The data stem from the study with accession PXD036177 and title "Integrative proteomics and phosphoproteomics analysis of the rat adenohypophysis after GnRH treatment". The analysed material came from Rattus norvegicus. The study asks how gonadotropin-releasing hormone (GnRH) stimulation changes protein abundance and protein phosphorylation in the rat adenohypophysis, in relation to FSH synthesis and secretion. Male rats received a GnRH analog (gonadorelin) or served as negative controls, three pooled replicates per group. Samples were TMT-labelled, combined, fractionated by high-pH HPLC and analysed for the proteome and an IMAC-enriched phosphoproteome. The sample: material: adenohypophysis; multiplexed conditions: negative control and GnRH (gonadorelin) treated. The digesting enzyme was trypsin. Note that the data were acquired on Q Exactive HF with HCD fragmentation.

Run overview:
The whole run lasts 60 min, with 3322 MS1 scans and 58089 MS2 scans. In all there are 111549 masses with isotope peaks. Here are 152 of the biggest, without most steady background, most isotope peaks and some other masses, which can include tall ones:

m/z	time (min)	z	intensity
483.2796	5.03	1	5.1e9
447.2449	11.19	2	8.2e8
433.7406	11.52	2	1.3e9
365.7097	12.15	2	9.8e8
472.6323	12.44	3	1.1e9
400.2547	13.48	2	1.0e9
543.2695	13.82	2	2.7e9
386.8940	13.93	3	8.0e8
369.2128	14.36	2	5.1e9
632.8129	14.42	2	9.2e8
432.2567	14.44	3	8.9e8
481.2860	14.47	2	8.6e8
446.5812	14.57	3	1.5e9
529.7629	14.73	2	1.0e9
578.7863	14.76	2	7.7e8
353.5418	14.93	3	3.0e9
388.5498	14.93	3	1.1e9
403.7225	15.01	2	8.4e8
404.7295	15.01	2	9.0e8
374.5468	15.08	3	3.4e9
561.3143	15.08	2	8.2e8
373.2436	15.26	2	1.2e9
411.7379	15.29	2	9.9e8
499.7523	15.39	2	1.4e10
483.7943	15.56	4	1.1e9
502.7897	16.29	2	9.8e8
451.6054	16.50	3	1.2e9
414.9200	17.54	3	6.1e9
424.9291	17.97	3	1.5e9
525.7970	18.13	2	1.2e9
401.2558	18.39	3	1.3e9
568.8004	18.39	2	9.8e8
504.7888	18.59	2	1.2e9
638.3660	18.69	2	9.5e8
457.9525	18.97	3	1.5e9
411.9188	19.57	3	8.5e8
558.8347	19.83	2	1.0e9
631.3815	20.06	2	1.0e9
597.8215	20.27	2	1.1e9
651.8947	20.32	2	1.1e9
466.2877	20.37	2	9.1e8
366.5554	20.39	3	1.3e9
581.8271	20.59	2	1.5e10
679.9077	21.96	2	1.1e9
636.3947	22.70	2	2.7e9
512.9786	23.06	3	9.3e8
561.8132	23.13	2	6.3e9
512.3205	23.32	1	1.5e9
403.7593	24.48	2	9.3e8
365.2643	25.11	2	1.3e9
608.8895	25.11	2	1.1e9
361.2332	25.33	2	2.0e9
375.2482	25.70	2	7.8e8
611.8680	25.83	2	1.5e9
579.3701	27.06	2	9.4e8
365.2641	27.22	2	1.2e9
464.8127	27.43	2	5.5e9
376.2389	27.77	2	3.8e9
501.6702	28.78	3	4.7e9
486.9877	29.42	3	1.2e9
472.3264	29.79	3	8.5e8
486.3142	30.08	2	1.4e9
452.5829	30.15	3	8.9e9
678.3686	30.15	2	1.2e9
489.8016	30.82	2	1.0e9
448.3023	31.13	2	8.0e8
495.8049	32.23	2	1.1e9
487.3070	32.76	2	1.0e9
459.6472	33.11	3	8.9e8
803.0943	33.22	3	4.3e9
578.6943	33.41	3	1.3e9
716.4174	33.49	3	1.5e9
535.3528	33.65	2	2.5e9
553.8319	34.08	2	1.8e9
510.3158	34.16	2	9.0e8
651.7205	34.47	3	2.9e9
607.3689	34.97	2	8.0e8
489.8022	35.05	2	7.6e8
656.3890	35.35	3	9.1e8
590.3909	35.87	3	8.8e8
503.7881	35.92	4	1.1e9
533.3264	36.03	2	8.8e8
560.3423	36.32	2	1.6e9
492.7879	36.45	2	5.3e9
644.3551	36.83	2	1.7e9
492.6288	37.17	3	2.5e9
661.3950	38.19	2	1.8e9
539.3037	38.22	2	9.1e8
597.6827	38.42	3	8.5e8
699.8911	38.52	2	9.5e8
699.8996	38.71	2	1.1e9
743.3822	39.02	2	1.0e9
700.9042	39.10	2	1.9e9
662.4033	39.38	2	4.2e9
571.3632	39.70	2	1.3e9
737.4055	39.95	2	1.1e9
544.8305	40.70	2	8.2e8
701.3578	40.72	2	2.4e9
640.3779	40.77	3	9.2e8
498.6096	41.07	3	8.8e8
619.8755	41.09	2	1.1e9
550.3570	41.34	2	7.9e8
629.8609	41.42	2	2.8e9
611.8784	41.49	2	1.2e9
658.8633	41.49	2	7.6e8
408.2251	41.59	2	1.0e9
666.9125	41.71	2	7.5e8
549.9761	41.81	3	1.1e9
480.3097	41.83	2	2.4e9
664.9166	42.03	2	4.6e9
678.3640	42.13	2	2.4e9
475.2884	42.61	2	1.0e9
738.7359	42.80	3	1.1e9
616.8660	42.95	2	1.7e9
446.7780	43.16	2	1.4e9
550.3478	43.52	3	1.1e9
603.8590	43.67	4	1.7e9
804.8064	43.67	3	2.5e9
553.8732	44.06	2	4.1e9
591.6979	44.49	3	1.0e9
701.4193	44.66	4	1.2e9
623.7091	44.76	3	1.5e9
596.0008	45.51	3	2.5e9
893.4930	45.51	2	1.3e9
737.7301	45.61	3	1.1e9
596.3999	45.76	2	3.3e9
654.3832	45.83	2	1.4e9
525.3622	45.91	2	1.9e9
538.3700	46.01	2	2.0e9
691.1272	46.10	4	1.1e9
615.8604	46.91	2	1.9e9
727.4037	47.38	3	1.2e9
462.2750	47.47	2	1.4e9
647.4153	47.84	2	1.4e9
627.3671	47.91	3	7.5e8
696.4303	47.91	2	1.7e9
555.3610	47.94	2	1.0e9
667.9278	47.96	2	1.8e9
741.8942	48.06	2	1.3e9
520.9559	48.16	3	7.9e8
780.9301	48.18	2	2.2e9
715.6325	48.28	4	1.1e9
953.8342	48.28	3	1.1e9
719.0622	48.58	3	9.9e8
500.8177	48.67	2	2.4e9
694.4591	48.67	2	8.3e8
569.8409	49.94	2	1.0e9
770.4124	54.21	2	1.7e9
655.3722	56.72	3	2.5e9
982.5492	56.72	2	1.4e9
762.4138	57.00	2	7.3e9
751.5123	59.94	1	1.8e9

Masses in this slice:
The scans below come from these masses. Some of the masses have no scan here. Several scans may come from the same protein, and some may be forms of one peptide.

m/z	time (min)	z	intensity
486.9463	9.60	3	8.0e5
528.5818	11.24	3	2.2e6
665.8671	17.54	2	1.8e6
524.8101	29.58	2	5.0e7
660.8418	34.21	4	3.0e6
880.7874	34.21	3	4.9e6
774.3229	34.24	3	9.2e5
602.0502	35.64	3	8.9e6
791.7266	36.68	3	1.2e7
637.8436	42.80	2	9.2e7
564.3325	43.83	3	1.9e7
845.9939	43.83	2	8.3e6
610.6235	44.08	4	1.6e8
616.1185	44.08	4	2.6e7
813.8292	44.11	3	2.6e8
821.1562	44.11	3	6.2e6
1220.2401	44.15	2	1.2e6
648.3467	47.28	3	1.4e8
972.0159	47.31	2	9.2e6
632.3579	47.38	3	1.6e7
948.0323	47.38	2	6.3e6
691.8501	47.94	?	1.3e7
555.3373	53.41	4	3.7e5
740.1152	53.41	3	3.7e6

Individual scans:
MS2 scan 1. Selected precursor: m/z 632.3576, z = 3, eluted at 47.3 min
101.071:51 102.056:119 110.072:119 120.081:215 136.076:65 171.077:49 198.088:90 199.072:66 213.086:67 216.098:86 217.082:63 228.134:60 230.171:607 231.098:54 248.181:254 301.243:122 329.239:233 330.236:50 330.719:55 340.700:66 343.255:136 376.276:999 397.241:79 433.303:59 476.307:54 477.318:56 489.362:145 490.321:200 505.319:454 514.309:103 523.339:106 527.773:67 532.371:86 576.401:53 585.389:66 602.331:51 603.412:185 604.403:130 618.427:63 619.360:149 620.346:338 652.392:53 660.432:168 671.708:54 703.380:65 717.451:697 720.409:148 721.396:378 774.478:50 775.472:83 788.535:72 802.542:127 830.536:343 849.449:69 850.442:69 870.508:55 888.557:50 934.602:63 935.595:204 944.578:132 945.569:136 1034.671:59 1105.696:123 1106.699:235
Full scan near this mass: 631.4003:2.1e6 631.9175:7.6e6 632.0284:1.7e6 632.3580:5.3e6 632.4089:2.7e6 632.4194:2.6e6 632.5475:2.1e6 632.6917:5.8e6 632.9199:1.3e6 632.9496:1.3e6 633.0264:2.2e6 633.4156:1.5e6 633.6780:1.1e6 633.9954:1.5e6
Peak assignments:
mz,ion
102.06,E immonium
120.08,F immonium
198.09,internal NT-18
199.07,internal TN[Deamidated]-18
213.09,internal TE-18
216.10,internal NT
217.08,internal TN[Deamidated]
228.13,internal LN
230.17,intact tag
231.10,internal TE
343.26,b1
376.28,y1
490.32,b2
505.32,y2
602.33,y3-18
603.41,b3
620.35,y3
660.43,b4
703.38,y11^2+
717.45,b5
721.40,y4
802.54,a6
830.54,b6
850.44,y5
944.58,b7
Match: [TMT6plex]-LFIGGLNTETN[Deamidated]EK[TMT6plex] (confidence 80%); [TMT6plex]-LFIGGLN[Deamidated]TETNEK[TMT6plex] (confidence 15%)
These differ only in where the modification sits.
From: RNA-binding motif protein, X chromosome retrogene-like (Rbmxrtl, P84586) (or a close relative)

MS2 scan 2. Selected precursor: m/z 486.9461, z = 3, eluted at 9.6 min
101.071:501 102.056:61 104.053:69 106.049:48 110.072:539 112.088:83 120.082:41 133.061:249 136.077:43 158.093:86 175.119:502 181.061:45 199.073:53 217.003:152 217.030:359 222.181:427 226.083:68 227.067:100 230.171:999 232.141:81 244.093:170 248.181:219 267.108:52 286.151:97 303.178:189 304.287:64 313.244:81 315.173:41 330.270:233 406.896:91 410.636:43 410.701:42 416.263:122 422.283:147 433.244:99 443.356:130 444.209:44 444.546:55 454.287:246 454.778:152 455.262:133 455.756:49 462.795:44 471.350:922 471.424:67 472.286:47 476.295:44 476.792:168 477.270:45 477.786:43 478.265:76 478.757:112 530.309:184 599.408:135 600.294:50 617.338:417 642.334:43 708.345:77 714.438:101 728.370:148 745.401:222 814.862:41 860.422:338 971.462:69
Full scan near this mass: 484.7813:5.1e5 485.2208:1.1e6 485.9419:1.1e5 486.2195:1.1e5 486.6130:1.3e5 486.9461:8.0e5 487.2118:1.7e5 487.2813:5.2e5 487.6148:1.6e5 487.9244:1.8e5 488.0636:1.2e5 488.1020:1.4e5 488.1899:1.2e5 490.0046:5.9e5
Peak assignments:
mz,ion
101.07,Q immonium
112.09,R-17 immonium
158.09,y1-17
175.12,y1
230.17,intact tag
286.15,y2-17
303.18,y2
330.27,a1
416.26,y3
443.36,a2
471.35,b2
530.31,y4
599.41,b3
617.34,y5
714.44,b4
728.37,y6-17
745.40,y6
860.42,y7
971.46,y8-17
Match: K[TMT6plex]LQDQSNIQR (confidence 95%)
From: Alpha-1-macroglobulin (A1m, Q63041)

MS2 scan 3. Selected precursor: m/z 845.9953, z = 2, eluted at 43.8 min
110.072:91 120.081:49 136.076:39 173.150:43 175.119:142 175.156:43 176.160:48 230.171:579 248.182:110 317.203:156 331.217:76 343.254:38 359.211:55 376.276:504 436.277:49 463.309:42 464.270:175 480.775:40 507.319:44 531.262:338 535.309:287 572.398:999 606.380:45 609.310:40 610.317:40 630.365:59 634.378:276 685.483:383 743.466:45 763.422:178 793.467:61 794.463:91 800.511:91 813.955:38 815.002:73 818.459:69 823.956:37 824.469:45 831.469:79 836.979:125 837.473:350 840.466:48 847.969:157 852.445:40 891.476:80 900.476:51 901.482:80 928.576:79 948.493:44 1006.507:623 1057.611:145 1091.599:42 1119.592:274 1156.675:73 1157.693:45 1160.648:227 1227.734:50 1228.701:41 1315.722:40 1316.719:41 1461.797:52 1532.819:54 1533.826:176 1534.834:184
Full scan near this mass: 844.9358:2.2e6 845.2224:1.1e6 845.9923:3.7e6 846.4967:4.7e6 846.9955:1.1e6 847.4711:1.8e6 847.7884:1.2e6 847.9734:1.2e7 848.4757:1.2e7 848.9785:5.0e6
Peak assignments:
mz,ion
120.08,F immonium
230.17,intact tag
317.20,b1
376.28,y1
436.28,a2
464.27,b2
507.32,a3
535.31,b3
572.40,y3
606.38,a4
634.38,b4
685.48,y4
763.42,b5
800.51,y5
891.48,b6
928.58,y6
1006.51,b7
1057.61,y7
1091.60,a8
1119.59,b8
1156.68,y8
1315.72,b10
1316.72,b10 13C
Match: [TMT6plex]-SFAVEQDIPVK[TMT6plex] (confidence 99%)
From: Alpha-1-macroglobulin (A1m, Q63041)

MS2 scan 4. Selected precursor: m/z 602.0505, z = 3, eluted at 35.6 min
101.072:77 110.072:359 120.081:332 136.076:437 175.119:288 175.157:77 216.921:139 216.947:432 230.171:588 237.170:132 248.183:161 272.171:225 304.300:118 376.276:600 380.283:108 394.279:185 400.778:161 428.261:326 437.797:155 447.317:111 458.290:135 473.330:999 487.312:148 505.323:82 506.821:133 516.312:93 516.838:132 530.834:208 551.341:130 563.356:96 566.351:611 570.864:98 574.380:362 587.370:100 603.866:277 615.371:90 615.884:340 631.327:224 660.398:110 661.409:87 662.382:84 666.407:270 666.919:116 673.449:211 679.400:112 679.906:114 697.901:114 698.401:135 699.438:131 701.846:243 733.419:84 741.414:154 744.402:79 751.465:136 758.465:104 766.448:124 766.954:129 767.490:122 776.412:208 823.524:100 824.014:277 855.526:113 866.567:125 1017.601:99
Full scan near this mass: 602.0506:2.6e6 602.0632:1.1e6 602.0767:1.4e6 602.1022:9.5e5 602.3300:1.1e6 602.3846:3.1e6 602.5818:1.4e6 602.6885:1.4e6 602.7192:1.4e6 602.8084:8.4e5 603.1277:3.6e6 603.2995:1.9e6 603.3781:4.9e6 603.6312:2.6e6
Peak assignments:
mz,ion
230.17,intact tag
237.17,y2^2+
376.28,y1
394.28,b3^2+
437.80,b4^2+
473.33,y2
530.83,b5^2+
566.35,b6^2+
574.38,y3
615.88,b7^2+
666.41,b8^2+
673.45,y4
1017.60,y7
Match: [TMT6plex]-K[TMT6plex]TVSWAVTPK[TMT6plex] (confidence 99%)
From: Alpha-1-macroglobulin (A1m, Q63041)

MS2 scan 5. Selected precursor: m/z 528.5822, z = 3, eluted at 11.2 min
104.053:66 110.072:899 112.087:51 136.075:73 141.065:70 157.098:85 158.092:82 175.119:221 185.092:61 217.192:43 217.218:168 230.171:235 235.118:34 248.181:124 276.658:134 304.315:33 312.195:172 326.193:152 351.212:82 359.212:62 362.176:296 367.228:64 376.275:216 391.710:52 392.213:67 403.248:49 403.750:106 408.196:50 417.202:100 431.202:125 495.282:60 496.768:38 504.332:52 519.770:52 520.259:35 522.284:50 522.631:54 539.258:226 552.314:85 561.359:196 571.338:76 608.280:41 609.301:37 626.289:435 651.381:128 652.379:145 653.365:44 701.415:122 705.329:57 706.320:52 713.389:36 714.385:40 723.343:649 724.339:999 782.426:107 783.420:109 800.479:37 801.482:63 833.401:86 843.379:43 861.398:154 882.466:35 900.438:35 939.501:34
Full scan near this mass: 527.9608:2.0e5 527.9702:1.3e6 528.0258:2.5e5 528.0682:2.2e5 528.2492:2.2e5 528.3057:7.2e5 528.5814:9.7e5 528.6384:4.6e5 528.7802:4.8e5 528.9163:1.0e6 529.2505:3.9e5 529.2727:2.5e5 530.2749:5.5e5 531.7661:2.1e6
Peak assignments:
mz,ion
110.07,H immonium
112.09,R-17 immonium
136.08,Y immonium
157.10,internal PS-28
158.09,y1-17
175.12,y1
185.09,internal PS
230.17,intact tag
235.12,internal HP
359.21,b1
362.18,y7^2+
408.20,y3-17
431.20,b5^2+
522.28,b2
539.26,y5
608.28,y6-18
609.30,b3
626.29,y6
705.33,y7-18
706.32,b4-18
723.34,y7
724.34,b4
833.40,a5
843.38,b5-18
861.40,b5
Match: [TMT6plex]-EYSDHPSGGSYR (confidence 99%)
From: RNA-binding motif protein, X chromosome retrogene-like (Rbmxrtl, P84586) (or a close relative)

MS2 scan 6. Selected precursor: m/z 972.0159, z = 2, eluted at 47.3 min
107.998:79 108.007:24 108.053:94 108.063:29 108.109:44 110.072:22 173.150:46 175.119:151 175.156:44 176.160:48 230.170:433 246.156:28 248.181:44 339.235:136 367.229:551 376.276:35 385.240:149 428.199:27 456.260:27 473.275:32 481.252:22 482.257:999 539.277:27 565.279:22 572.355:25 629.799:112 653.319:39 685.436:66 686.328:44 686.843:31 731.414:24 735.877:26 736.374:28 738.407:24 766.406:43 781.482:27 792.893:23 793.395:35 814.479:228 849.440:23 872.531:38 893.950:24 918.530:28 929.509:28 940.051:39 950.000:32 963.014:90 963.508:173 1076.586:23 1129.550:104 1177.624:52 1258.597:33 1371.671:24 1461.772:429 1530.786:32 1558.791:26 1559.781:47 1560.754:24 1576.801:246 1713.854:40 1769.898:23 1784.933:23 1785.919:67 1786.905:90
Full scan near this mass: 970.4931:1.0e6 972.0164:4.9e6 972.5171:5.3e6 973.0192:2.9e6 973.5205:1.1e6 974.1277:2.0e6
Peak assignments:
mz,ion
110.07,H immonium
175.12,y1
230.17,intact tag
246.16,y2
339.24,a1
367.23,b1
456.26,y4-17
482.26,b2
539.28,b3
565.28,b8^2+
572.36,y5
629.80,b9^2+
653.32,b4
685.44,y6
735.88,b11^2+
736.37,b11^2+ 13C
738.41,a5
766.41,b5
792.89,b12^2+
793.40,b12^2+ 13C
814.48,y7
849.44,b13^2+
929.51,y8
963.01,parent-18^2+
963.51,parent-17^2+
1129.55,b8
1177.62,y10
1258.60,b9
1371.67,b10
1461.77,y13
1558.79,y14-18
1559.78,y14-17
1576.80,y14
Match: [TMT6plex]-HN[Deamidated]GNITFDEIVNIAR (confidence 99%)
From: Large ribosomal subunit protein uL11 (Rpl12, P23358)

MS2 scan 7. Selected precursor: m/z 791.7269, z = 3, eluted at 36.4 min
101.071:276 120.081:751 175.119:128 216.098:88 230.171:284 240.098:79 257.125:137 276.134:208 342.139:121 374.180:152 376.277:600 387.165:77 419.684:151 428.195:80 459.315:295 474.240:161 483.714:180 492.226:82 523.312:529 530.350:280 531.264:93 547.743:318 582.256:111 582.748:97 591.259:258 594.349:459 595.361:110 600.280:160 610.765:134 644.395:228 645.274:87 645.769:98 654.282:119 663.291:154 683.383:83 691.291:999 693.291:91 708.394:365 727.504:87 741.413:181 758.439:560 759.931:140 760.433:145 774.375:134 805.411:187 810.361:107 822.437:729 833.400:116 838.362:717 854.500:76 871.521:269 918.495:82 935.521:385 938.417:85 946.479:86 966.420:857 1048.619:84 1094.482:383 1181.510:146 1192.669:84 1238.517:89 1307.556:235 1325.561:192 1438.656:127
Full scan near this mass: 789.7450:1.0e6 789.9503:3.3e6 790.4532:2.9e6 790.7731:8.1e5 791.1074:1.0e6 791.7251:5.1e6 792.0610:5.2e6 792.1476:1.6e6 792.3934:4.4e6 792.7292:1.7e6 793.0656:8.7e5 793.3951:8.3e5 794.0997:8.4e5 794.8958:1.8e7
Peak assignments:
mz,ion
101.07,Q immonium
120.08,F immonium
216.10,internal QS
230.17,intact tag
257.13,internal QQ
276.13,internal FQ
376.28,y1
459.32,y2-64
474.24,b2
523.31,y2
530.35,y3-64
531.26,b3
594.35,y3
644.40,y4-64
691.29,b4
708.39,y4
758.44,y5-64
805.41,y5-17
822.44,y5
838.36,b5
871.52,y6-64
918.50,y6-17
935.52,y6
966.42,b6
1094.48,b7
1181.51,b8
1192.67,y9
1307.56,b10-18
1325.56,b10
1438.66,b11
Match: [TMT6plex]-EN[Deamidated]GC[Carbamidomethyl]FQQSGSLLNNAM[Oxidation]K[TMT6plex] (confidence 98%)
From: Alpha-1-macroglobulin (A1m, Q63041)

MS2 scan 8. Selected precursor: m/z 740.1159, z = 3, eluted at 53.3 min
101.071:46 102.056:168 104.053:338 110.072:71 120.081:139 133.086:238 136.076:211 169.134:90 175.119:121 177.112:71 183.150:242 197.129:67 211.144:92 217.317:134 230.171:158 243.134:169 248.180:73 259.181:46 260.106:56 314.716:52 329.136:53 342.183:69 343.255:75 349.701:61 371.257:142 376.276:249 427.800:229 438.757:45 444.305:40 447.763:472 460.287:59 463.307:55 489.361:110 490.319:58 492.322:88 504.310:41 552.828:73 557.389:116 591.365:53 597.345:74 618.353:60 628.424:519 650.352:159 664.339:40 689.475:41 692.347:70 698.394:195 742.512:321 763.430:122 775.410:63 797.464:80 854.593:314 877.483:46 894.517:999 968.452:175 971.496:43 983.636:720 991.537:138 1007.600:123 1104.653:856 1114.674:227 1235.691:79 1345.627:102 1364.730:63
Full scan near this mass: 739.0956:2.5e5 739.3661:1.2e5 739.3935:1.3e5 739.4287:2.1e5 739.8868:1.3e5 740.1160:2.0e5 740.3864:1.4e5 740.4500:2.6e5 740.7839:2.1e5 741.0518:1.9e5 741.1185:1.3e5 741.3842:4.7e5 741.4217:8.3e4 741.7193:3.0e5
Peak assignments:
mz,ion
102.06,E immonium
104.05,M immonium
110.07,H immonium
169.13,internal PV-28
175.12,y1
183.15,internal PL-28
197.13,internal PV
211.14,internal PL
230.17,intact tag
243.13,internal LE
342.18,internal MPL
343.26,b1
349.70,y6^2+
438.76,y8-18^2+
444.31,b2
447.76,y8^2+
460.29,y4
504.31,y9^2+
552.83,y10^2+
557.39,b3
597.35,y5
618.35,y11^2+
628.42,b4
698.39,y6
797.46,y7
854.59,b6
877.48,y8-17
894.52,y8
983.64,b7
1007.60,y9
1104.65,y10
1114.67,b8
1235.69,y11
1364.73,y12
Match: [TMT6plex]-ITIALLEMPLPVTHSVVR (confidence 99%)
From: Alpha-1-macroglobulin (A1m, Q63041)

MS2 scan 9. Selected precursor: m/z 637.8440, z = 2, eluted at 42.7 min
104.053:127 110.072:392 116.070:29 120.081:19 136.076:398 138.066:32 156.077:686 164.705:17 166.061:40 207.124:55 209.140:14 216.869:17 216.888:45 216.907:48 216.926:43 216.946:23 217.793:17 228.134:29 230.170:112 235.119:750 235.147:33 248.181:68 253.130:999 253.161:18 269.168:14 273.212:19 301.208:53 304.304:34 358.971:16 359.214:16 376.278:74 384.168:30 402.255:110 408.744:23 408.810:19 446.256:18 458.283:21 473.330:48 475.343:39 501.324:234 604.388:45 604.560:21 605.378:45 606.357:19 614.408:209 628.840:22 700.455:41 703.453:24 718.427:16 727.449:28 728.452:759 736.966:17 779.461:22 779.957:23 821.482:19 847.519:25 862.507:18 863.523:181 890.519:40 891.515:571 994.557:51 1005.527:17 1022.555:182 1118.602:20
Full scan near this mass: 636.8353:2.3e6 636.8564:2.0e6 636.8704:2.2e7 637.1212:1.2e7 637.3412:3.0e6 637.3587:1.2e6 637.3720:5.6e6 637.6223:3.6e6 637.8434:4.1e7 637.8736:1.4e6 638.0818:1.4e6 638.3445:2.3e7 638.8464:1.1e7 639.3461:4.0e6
Peak assignments:
mz,ion
104.05,M immonium
110.07,H immonium
136.08,Y immonium
138.07,y1-18
156.08,y1
228.13,internal LN
230.17,intact tag
235.12,y2-18
253.13,y2
273.21,a1
301.21,b1
384.17,y3
402.26,b2
473.33,a3
501.32,b3
614.41,b4
628.84,parent-18^2+
700.46,a5
728.45,b5
863.52,a6
891.52,b6
994.56,a7
1005.53,b7-17
1022.56,b7
Match: [TMT6plex]-ATVLNYMPH (confidence 99%)
From: Alpha-1-macroglobulin (A1m, Q63041)

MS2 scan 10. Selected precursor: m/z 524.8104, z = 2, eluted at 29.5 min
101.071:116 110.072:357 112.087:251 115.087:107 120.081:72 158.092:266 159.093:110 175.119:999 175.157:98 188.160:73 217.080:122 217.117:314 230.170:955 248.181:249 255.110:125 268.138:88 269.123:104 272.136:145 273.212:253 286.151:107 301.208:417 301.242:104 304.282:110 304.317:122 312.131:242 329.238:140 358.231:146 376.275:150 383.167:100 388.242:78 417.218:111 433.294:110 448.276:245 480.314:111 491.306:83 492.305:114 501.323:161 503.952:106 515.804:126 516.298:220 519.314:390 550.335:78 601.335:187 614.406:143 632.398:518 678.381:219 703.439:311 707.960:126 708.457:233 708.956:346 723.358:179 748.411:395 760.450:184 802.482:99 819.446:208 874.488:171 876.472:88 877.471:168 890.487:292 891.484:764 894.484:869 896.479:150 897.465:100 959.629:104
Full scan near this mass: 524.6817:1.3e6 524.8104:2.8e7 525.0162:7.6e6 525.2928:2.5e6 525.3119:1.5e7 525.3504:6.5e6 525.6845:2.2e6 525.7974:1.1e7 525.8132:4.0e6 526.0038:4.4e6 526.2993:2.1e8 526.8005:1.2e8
Peak assignments:
mz,ion
112.09,R-17 immonium
120.08,F immonium
158.09,y1-17
175.12,y1
230.17,intact tag
272.14,y2-17
273.21,a1
301.21,b1
417.22,y4
448.28,b2
515.80,parent-18^2+
516.30,parent-17^2+
519.31,b3
632.40,b4
703.44,b5
748.41,y7
760.45,b6
Match: [TMT6plex]-AFALAGNR (confidence 99%)
From: Alpha-1-macroglobulin (A1m, Q63041)

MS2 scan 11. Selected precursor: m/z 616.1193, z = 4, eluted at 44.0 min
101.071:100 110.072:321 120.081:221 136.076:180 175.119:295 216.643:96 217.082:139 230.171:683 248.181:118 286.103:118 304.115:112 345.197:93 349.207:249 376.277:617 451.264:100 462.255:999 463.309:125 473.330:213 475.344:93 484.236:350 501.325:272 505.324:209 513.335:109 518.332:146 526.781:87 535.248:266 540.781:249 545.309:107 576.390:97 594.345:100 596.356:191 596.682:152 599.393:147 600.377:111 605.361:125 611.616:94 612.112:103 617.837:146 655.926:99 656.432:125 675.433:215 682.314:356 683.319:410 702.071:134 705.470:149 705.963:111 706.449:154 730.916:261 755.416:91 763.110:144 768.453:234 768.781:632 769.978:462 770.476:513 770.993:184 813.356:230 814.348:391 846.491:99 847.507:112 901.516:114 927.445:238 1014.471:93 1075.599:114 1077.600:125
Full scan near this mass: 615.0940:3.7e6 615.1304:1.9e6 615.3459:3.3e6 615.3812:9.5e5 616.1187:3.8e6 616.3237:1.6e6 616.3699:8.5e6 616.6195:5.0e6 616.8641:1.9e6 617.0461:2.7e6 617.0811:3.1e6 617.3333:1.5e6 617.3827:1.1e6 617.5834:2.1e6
Peak assignments:
mz,ion
230.17,intact tag
345.20,b1
376.28,y1
451.26,y6^2+
501.33,b5^2+
505.32,y2
526.78,y7^2+
545.31,b3
599.39,b7^2+
611.62,parent-18^4+
655.93,b8^2+
656.43,b8^2+ 13C
675.43,y4
705.47,b9^2+
730.92,y11^2+
901.52,y6
Match: [TMT6plex]-DTVVK[TMT6plex]PVIVEPEGIEK[TMT6plex] + a sodium ion in place of a proton (+21.982 Da) (site open) (confidence 90%)
From: Alpha-1-macroglobulin (A1m, Q63041)

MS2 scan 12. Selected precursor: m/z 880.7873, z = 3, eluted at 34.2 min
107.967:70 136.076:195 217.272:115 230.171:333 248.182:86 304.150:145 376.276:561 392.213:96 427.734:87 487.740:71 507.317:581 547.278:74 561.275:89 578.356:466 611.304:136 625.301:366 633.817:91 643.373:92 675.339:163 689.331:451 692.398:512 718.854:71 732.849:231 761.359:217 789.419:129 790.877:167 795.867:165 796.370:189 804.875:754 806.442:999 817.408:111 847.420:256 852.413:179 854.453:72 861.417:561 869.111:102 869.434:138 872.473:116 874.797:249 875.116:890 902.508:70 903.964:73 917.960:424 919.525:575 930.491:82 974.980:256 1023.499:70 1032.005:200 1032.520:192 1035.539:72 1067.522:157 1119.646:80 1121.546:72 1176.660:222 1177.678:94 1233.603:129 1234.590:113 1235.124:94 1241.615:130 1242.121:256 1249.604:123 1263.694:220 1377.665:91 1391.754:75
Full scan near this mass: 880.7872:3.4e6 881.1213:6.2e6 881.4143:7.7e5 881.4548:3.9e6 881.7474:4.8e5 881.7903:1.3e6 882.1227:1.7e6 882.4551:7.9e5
Peak assignments:
mz,ion
230.17,intact tag
376.28,y1
487.74,b6^2+
507.32,y2
561.28,b7^2+
578.36,y3
625.30,b8^2+
643.37,b3
689.33,b9^2+
692.40,y4
732.85,b10^2+
761.36,b11^2+
789.42,y5-17
795.87,b12-18^2+
796.37,b12-17^2+
804.88,b12^2+
806.44,y5
852.41,b13-18^2+
861.42,b13^2+
875.12,parent-17^3+
902.51,y6-17
917.96,b14^2+
919.53,y6
974.98,b15^2+
1023.50,b16-17^2+
1032.01,b16^2+
1067.52,b17^2+
1119.65,y8
1121.55,b7
1176.66,y9
1249.60,b8
1263.69,y10
1377.67,b9
1391.75,y11
Match: [TMT6plex]-QRENGC[Carbamidomethyl]FQQSGSLLNNAMK[TMT6plex] (confidence 95%); [TMT6plex]-RQENGC[Carbamidomethyl]FQQSGSLLNNAMK[TMT6plex] (confidence 5%)
The order of two neighbouring residues is in doubt.
From: Alpha-1-macroglobulin (A1m, Q63041)

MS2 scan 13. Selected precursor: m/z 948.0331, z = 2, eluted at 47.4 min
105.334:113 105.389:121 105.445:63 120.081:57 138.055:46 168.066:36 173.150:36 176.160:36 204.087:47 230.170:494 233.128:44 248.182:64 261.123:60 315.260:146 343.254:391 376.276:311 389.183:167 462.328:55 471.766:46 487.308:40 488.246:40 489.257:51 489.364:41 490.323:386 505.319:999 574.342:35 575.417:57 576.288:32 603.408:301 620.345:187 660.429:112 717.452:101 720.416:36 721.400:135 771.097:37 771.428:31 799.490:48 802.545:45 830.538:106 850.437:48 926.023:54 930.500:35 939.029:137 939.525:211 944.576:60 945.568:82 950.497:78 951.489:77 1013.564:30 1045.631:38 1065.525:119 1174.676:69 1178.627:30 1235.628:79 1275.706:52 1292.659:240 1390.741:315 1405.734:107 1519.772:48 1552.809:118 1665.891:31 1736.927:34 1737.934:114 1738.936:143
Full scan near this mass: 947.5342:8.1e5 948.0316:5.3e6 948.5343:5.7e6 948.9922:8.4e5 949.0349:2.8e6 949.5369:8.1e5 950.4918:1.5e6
Peak assignments:
mz,ion
120.08,F immonium
230.17,intact tag
315.26,a1
343.25,b1
376.28,y1
462.33,a2
487.31,y2-18
490.32,b2
505.32,y2
575.42,a3
603.41,b3
620.35,y3
660.43,b4
717.45,b5
721.40,y4
802.55,a6
830.54,b6
850.44,y5
939.03,parent-18^2+
939.53,parent-17^2+
944.58,b7
951.49,y6
1045.63,b8
1065.53,y7
1174.68,b9
1178.63,y8
1235.63,y9
1275.71,b10
1292.66,y10
1390.74,b11
1405.73,y11
1519.77,b12
1552.81,y12
Match: [TMT6plex]-LFIGGLNTETN[Deamidated]EK[TMT6plex] (confidence 99%)
From: RNA-binding motif protein, X chromosome retrogene-like (Rbmxrtl, P84586) (or a close relative)

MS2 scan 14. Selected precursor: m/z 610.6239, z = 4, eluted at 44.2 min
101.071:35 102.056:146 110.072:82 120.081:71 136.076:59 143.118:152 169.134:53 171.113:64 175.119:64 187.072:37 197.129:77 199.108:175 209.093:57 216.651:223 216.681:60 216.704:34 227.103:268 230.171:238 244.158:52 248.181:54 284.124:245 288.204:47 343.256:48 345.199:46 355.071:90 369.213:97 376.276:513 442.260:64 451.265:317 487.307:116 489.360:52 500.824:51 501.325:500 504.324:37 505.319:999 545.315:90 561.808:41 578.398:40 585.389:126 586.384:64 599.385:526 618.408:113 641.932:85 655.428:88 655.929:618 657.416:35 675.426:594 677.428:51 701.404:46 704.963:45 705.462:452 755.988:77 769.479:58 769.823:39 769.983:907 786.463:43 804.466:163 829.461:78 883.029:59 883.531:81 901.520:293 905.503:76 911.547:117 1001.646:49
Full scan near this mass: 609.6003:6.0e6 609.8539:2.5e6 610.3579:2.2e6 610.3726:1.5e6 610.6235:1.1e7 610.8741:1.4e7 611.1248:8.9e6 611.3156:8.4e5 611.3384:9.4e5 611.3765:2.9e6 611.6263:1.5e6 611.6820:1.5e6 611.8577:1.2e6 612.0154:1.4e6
Relative to scan 11, the neutral mass is about 21.98 Da lighter. The peaks in common include scan 11's b7^2+, b8^2+, b9^2+, y1, y2, y4, y6 and y6^2+.
Peak assignments:
mz,ion
102.06,E immonium
143.12,internal GI-28
169.13,internal PV-28
171.11,internal GI
187.07,internal EG
197.13,internal PV
199.11,internal EP-28
209.09,internal EP-18
227.10,internal EP
230.17,intact tag
244.16,y2-18^2+
284.12,internal PEG
345.20,b1
376.28,y1
442.26,y6-18^2+
451.27,y6^2+
487.31,y2-18
501.33,b5^2+
505.32,y2
545.32,b3
599.39,b7^2+
618.41,y3
655.93,b8^2+
657.42,y4-18
675.43,y4
705.46,b9^2+
769.98,b10^2+
786.46,y5-18
804.47,y5
883.03,b12^2+
883.53,b12^2+ 13C
901.52,y6
911.55,b13^2+
1001.65,b5
Match: [TMT6plex]-DTVVK[TMT6plex]PVIVEPEGIEK[TMT6plex] (confidence 99%)
From: Alpha-1-macroglobulin (A1m, Q63041)

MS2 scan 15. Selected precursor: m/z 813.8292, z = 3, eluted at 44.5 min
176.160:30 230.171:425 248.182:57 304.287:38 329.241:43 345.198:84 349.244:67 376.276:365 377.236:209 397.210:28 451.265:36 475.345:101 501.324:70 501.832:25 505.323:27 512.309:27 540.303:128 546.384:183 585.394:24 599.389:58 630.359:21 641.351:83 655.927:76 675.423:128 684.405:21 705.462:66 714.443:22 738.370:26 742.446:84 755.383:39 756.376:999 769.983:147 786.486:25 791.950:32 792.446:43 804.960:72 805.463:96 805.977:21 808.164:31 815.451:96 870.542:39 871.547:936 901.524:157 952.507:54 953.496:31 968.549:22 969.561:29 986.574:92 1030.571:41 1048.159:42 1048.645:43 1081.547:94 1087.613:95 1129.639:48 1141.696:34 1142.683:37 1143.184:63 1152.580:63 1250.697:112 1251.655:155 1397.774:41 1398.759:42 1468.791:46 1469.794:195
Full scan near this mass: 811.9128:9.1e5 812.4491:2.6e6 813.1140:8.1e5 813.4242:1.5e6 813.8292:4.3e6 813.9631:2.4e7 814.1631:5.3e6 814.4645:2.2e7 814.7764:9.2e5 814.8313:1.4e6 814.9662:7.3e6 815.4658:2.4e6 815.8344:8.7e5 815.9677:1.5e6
The same neutral mass as scan 14, at another charge and at about the same time. Shared peaks include that scan's b8^2+, b9^2+, b10^2+, y1, y2, y4, y6 and y6^2+.
Peak assignments:
mz,ion
230.17,intact tag
345.20,b1
376.28,y1
397.21,internal PEGI
451.27,y6^2+
501.32,b5^2+
505.32,y2
599.39,b7^2+
655.93,b8^2+
675.42,y4
705.46,b9^2+
769.98,b10^2+
808.16,parent-17^3+
901.52,y6
1030.57,y7
1048.16,y15^2+
1129.64,y8
Match: [TMT6plex]-DTVVK[TMT6plex]PVIVEPEGIEK[TMT6plex] (confidence 99%)
From: Alpha-1-macroglobulin (A1m, Q63041)
Probably co-isolated: [TMT6plex]-FYTDPVEAVK[TMT6plex] (2+), giving y2 475.35, b2 540.30, y3 546.38, b3 641.35, b4 756.38, y6 871.55, b6 952.51, y7 986.57, b7 1081.55, b8 1152.58, b9 1251.66

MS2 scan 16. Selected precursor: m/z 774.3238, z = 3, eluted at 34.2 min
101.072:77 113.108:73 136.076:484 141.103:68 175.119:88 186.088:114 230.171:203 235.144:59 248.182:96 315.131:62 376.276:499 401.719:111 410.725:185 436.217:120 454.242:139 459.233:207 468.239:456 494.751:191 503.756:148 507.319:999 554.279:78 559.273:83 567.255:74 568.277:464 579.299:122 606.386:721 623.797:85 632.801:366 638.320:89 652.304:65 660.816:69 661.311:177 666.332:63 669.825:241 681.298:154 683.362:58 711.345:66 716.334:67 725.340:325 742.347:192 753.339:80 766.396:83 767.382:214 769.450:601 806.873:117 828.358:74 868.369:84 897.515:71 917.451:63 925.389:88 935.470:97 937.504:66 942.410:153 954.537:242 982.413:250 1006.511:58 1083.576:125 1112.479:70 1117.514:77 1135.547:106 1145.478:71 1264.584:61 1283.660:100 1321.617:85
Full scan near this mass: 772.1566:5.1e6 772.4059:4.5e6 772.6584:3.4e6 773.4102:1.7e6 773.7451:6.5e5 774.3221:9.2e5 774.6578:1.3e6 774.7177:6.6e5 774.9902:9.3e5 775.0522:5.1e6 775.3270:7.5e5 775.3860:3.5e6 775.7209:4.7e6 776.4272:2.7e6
Peak assignments:
mz,ion
136.08,Y immonium
175.12,y1
230.17,intact tag
436.22,y4
567.26,y5
638.32,b4
681.30,y6
753.34,b5
828.36,y7
868.37,b6
925.39,b7
942.41,y8
982.41,b8
1112.48,y10-64
1145.48,b9
Match: [TMT6plex]-GGYMDDGGYSM[Oxidation]NFNMSSSR (confidence 99%)
From: RNA-binding motif protein, X chromosome retrogene-like (Rbmxrtl, P84586) (or a close relative)

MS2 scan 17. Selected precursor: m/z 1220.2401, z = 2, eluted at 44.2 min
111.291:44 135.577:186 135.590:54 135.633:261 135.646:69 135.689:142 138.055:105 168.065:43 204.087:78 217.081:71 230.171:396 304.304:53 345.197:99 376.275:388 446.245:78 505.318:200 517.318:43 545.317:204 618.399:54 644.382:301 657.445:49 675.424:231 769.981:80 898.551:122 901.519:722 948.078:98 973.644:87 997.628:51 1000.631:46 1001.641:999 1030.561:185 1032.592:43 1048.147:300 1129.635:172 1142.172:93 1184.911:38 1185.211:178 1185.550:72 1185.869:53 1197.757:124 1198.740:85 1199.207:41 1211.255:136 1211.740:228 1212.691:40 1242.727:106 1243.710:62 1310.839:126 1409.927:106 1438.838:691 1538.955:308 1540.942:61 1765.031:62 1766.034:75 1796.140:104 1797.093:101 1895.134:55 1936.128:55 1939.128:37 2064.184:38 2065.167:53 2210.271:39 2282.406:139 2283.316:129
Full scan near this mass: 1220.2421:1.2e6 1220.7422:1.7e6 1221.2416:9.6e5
Same neutral mass as scan 15, in a different charge state and at about the same time. Recurring here: scan 15's b10^2+, y1, y2, y4, y6, y7, y8 and y15^2+.
Peak assignments:
mz,ion
230.17,intact tag
345.20,b1
376.28,y1
446.25,b2
505.32,y2
517.32,a3
545.32,b3
618.40,y3
644.38,b4
657.45,internal TVVK[TMT6plex]
675.42,y4
769.98,b10^2+
898.55,y12^2+
901.52,y6
948.08,y13^2+
973.64,a5
997.63,y14^2+
1001.64,b5
1030.56,y7
1032.59,b15^2+
1048.15,y15^2+
1129.64,y8
1197.76,b7
1211.26,parent-18^2+
1211.74,parent-17^2+
1242.73,y9
1310.84,b8
1409.93,b9
1438.84,y11
1538.96,b10
1765.03,b12
1766.03,b12 13C
1895.13,y13
2064.18,b15
Match: [TMT6plex]-DTVVK[TMT6plex]PVIVEPEGIEK[TMT6plex] (confidence 99%)
From: Alpha-1-macroglobulin (A1m, Q63041)

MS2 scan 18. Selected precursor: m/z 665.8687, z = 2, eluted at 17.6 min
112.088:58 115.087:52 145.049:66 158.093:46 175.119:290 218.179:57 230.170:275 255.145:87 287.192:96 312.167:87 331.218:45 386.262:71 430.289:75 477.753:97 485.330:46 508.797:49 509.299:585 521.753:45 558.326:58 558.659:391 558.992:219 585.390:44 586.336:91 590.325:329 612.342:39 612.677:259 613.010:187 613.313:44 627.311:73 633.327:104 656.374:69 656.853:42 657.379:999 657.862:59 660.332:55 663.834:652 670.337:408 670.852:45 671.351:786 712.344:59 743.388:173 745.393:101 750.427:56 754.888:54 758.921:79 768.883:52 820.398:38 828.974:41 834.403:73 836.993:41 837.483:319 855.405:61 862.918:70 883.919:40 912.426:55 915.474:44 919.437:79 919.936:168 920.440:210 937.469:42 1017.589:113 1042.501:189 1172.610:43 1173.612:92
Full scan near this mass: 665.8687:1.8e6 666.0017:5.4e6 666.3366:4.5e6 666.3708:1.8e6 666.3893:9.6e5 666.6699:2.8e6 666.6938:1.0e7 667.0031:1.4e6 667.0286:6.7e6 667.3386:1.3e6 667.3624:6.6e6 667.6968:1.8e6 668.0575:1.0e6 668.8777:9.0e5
Relative to scan 2, the neutral mass is about 128.09 Da lighter. The peaks in common include scan 2's y1 and y6. Shifted by that mass: that scan's b4 to 586.34 (b3 here).
Peak assignments:
mz,ion
112.09,R-17 immonium
158.09,y1-17
175.12,y1
230.17,intact tag
586.34,b3
656.85,parent-18^2+
745.39,y6
915.47,b6
Match: [TMT6plex]-LQDQSNIQR (confidence 90%)
From: Alpha-1-macroglobulin (A1m, Q63041)

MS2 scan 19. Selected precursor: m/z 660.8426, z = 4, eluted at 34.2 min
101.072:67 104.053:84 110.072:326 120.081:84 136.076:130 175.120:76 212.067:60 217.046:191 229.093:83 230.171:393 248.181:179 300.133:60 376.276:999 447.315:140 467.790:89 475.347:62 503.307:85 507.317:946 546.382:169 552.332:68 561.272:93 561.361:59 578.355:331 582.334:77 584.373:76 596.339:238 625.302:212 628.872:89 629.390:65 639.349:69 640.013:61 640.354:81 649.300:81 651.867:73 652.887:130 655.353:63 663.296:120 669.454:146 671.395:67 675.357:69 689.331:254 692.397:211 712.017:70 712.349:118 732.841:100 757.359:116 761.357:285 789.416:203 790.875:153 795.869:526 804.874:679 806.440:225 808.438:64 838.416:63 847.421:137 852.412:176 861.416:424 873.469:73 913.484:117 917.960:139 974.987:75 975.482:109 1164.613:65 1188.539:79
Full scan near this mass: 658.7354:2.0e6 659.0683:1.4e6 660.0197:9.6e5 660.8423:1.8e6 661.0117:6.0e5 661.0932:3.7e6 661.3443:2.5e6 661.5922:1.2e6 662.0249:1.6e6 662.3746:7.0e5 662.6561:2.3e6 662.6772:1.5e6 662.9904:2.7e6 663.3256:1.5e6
The same neutral mass as scan 12, in a different charge state and at about the same time. Shared peaks include scan 12's b13^2+, b14^2+, b15^2+, y1, y2, y3, y4 and y5.
Peak assignments:
mz,ion
101.07,Q immonium
104.05,M immonium
120.08,F immonium
229.09,internal NN
230.17,intact tag
300.13,internal NNA
376.28,y1
507.32,y2
561.27,b7^2+
578.36,y3
625.30,b8^2+
689.33,b9^2+
692.40,y4
732.84,b10^2+
761.36,b11^2+
789.42,y5-17
795.87,b12-18^2+
804.87,b12^2+
806.44,y5
852.41,b13-18^2+
861.42,b13^2+
917.96,b14^2+
974.99,b15^2+
975.48,b15^2+ 13C
Match: [TMT6plex]-QRENGC[Carbamidomethyl]FQQSGSLLNNAMK[TMT6plex] (confidence 99%)
From: Alpha-1-macroglobulin (A1m, Q63041)

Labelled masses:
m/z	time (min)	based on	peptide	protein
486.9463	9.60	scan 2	K[TMT6plex]LQDQSNIQR	A1m
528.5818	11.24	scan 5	[TMT6plex]-EYSDHPSGGSYR	Rbmxrtl (or a close relative)
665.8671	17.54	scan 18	[TMT6plex]-LQDQSNIQR	A1m
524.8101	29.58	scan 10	[TMT6plex]-AFALAGNR	A1m
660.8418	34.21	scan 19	[TMT6plex]-QRENGC[Carbamidomethyl]FQQSGSLLNNAMK[TMT6plex]	A1m
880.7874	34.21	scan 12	[TMT6plex]-QRENGC[Carbamidomethyl]FQQSGSLLNNAMK[TMT6plex]	A1m
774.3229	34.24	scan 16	[TMT6plex]-GGYMDDGGYSM[Oxidation]NFNMSSSR	Rbmxrtl (or a close relative)
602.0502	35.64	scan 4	[TMT6plex]-K[TMT6plex]TVSWAVTPK[TMT6plex]	A1m
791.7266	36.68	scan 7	[TMT6plex]-EN[Deamidated]GC[Carbamidomethyl]FQQSGSLLNNAM[Oxidation]K[TMT6plex]	A1m
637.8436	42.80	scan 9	[TMT6plex]-ATVLNYMPH	A1m
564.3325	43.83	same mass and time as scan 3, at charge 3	[TMT6plex]-SFAVEQDIPVK[TMT6plex]	A1m
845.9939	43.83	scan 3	[TMT6plex]-SFAVEQDIPVK[TMT6plex]	A1m
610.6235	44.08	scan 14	[TMT6plex]-DTVVK[TMT6plex]PVIVEPEGIEK[TMT6plex]	A1m
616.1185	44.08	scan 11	[TMT6plex]-DTVVK[TMT6plex]PVIVEPEGIEK[TMT6plex] + a sodium ion in place of a proton (+21.982 Da) (site open)	A1m
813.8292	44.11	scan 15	[TMT6plex]-DTVVK[TMT6plex]PVIVEPEGIEK[TMT6plex]	A1m
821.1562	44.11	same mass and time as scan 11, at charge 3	[TMT6plex]-DTVVK[TMT6plex]PVIVEPEGIEK[TMT6plex] and a sodium ion in place of a proton (+21.982 Da), position not fixed by the fragments	A1m
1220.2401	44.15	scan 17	[TMT6plex]-DTVVK[TMT6plex]PVIVEPEGIEK[TMT6plex]	A1m
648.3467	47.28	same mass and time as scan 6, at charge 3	[TMT6plex]-HN[Deamidated]GNITFDEIVNIAR	Rpl12
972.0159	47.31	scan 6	[TMT6plex]-HN[Deamidated]GNITFDEIVNIAR	Rpl12
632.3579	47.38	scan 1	[TMT6plex]-LFIGGLNTETN[Deamidated]EK[TMT6plex] (site uncertain)	Rbmxrtl (or a close relative)
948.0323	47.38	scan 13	[TMT6plex]-LFIGGLNTETN[Deamidated]EK[TMT6plex]	Rbmxrtl (or a close relative)
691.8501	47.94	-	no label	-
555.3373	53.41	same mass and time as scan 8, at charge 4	[TMT6plex]-ITIALLEMPLPVTHSVVR	A1m
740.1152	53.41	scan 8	[TMT6plex]-ITIALLEMPLPVTHSVVR	A1m

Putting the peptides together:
- Scans 1, 5, 13 and 16: 3 peptides of RNA-binding motif protein, X chromosome retrogene-like (Rbmxrtl, P84586). These scans cover residues 10-22, 123-141 and 268-279 of its 388 residues. Each could also come from a close relative.
- Scans 2, 3, 4, 7, 8, 9, 10, 11, 12, 14, 15, 17, 18 and 19: 10 peptides of Alpha-1-macroglobulin (A1m, Q63041). These scans cover residues 826-834, 868-877, 911-926, 1089-1107, 1120-1137, 1167-1174, 1422-1431 and 1454-1464 of its 1500 residues.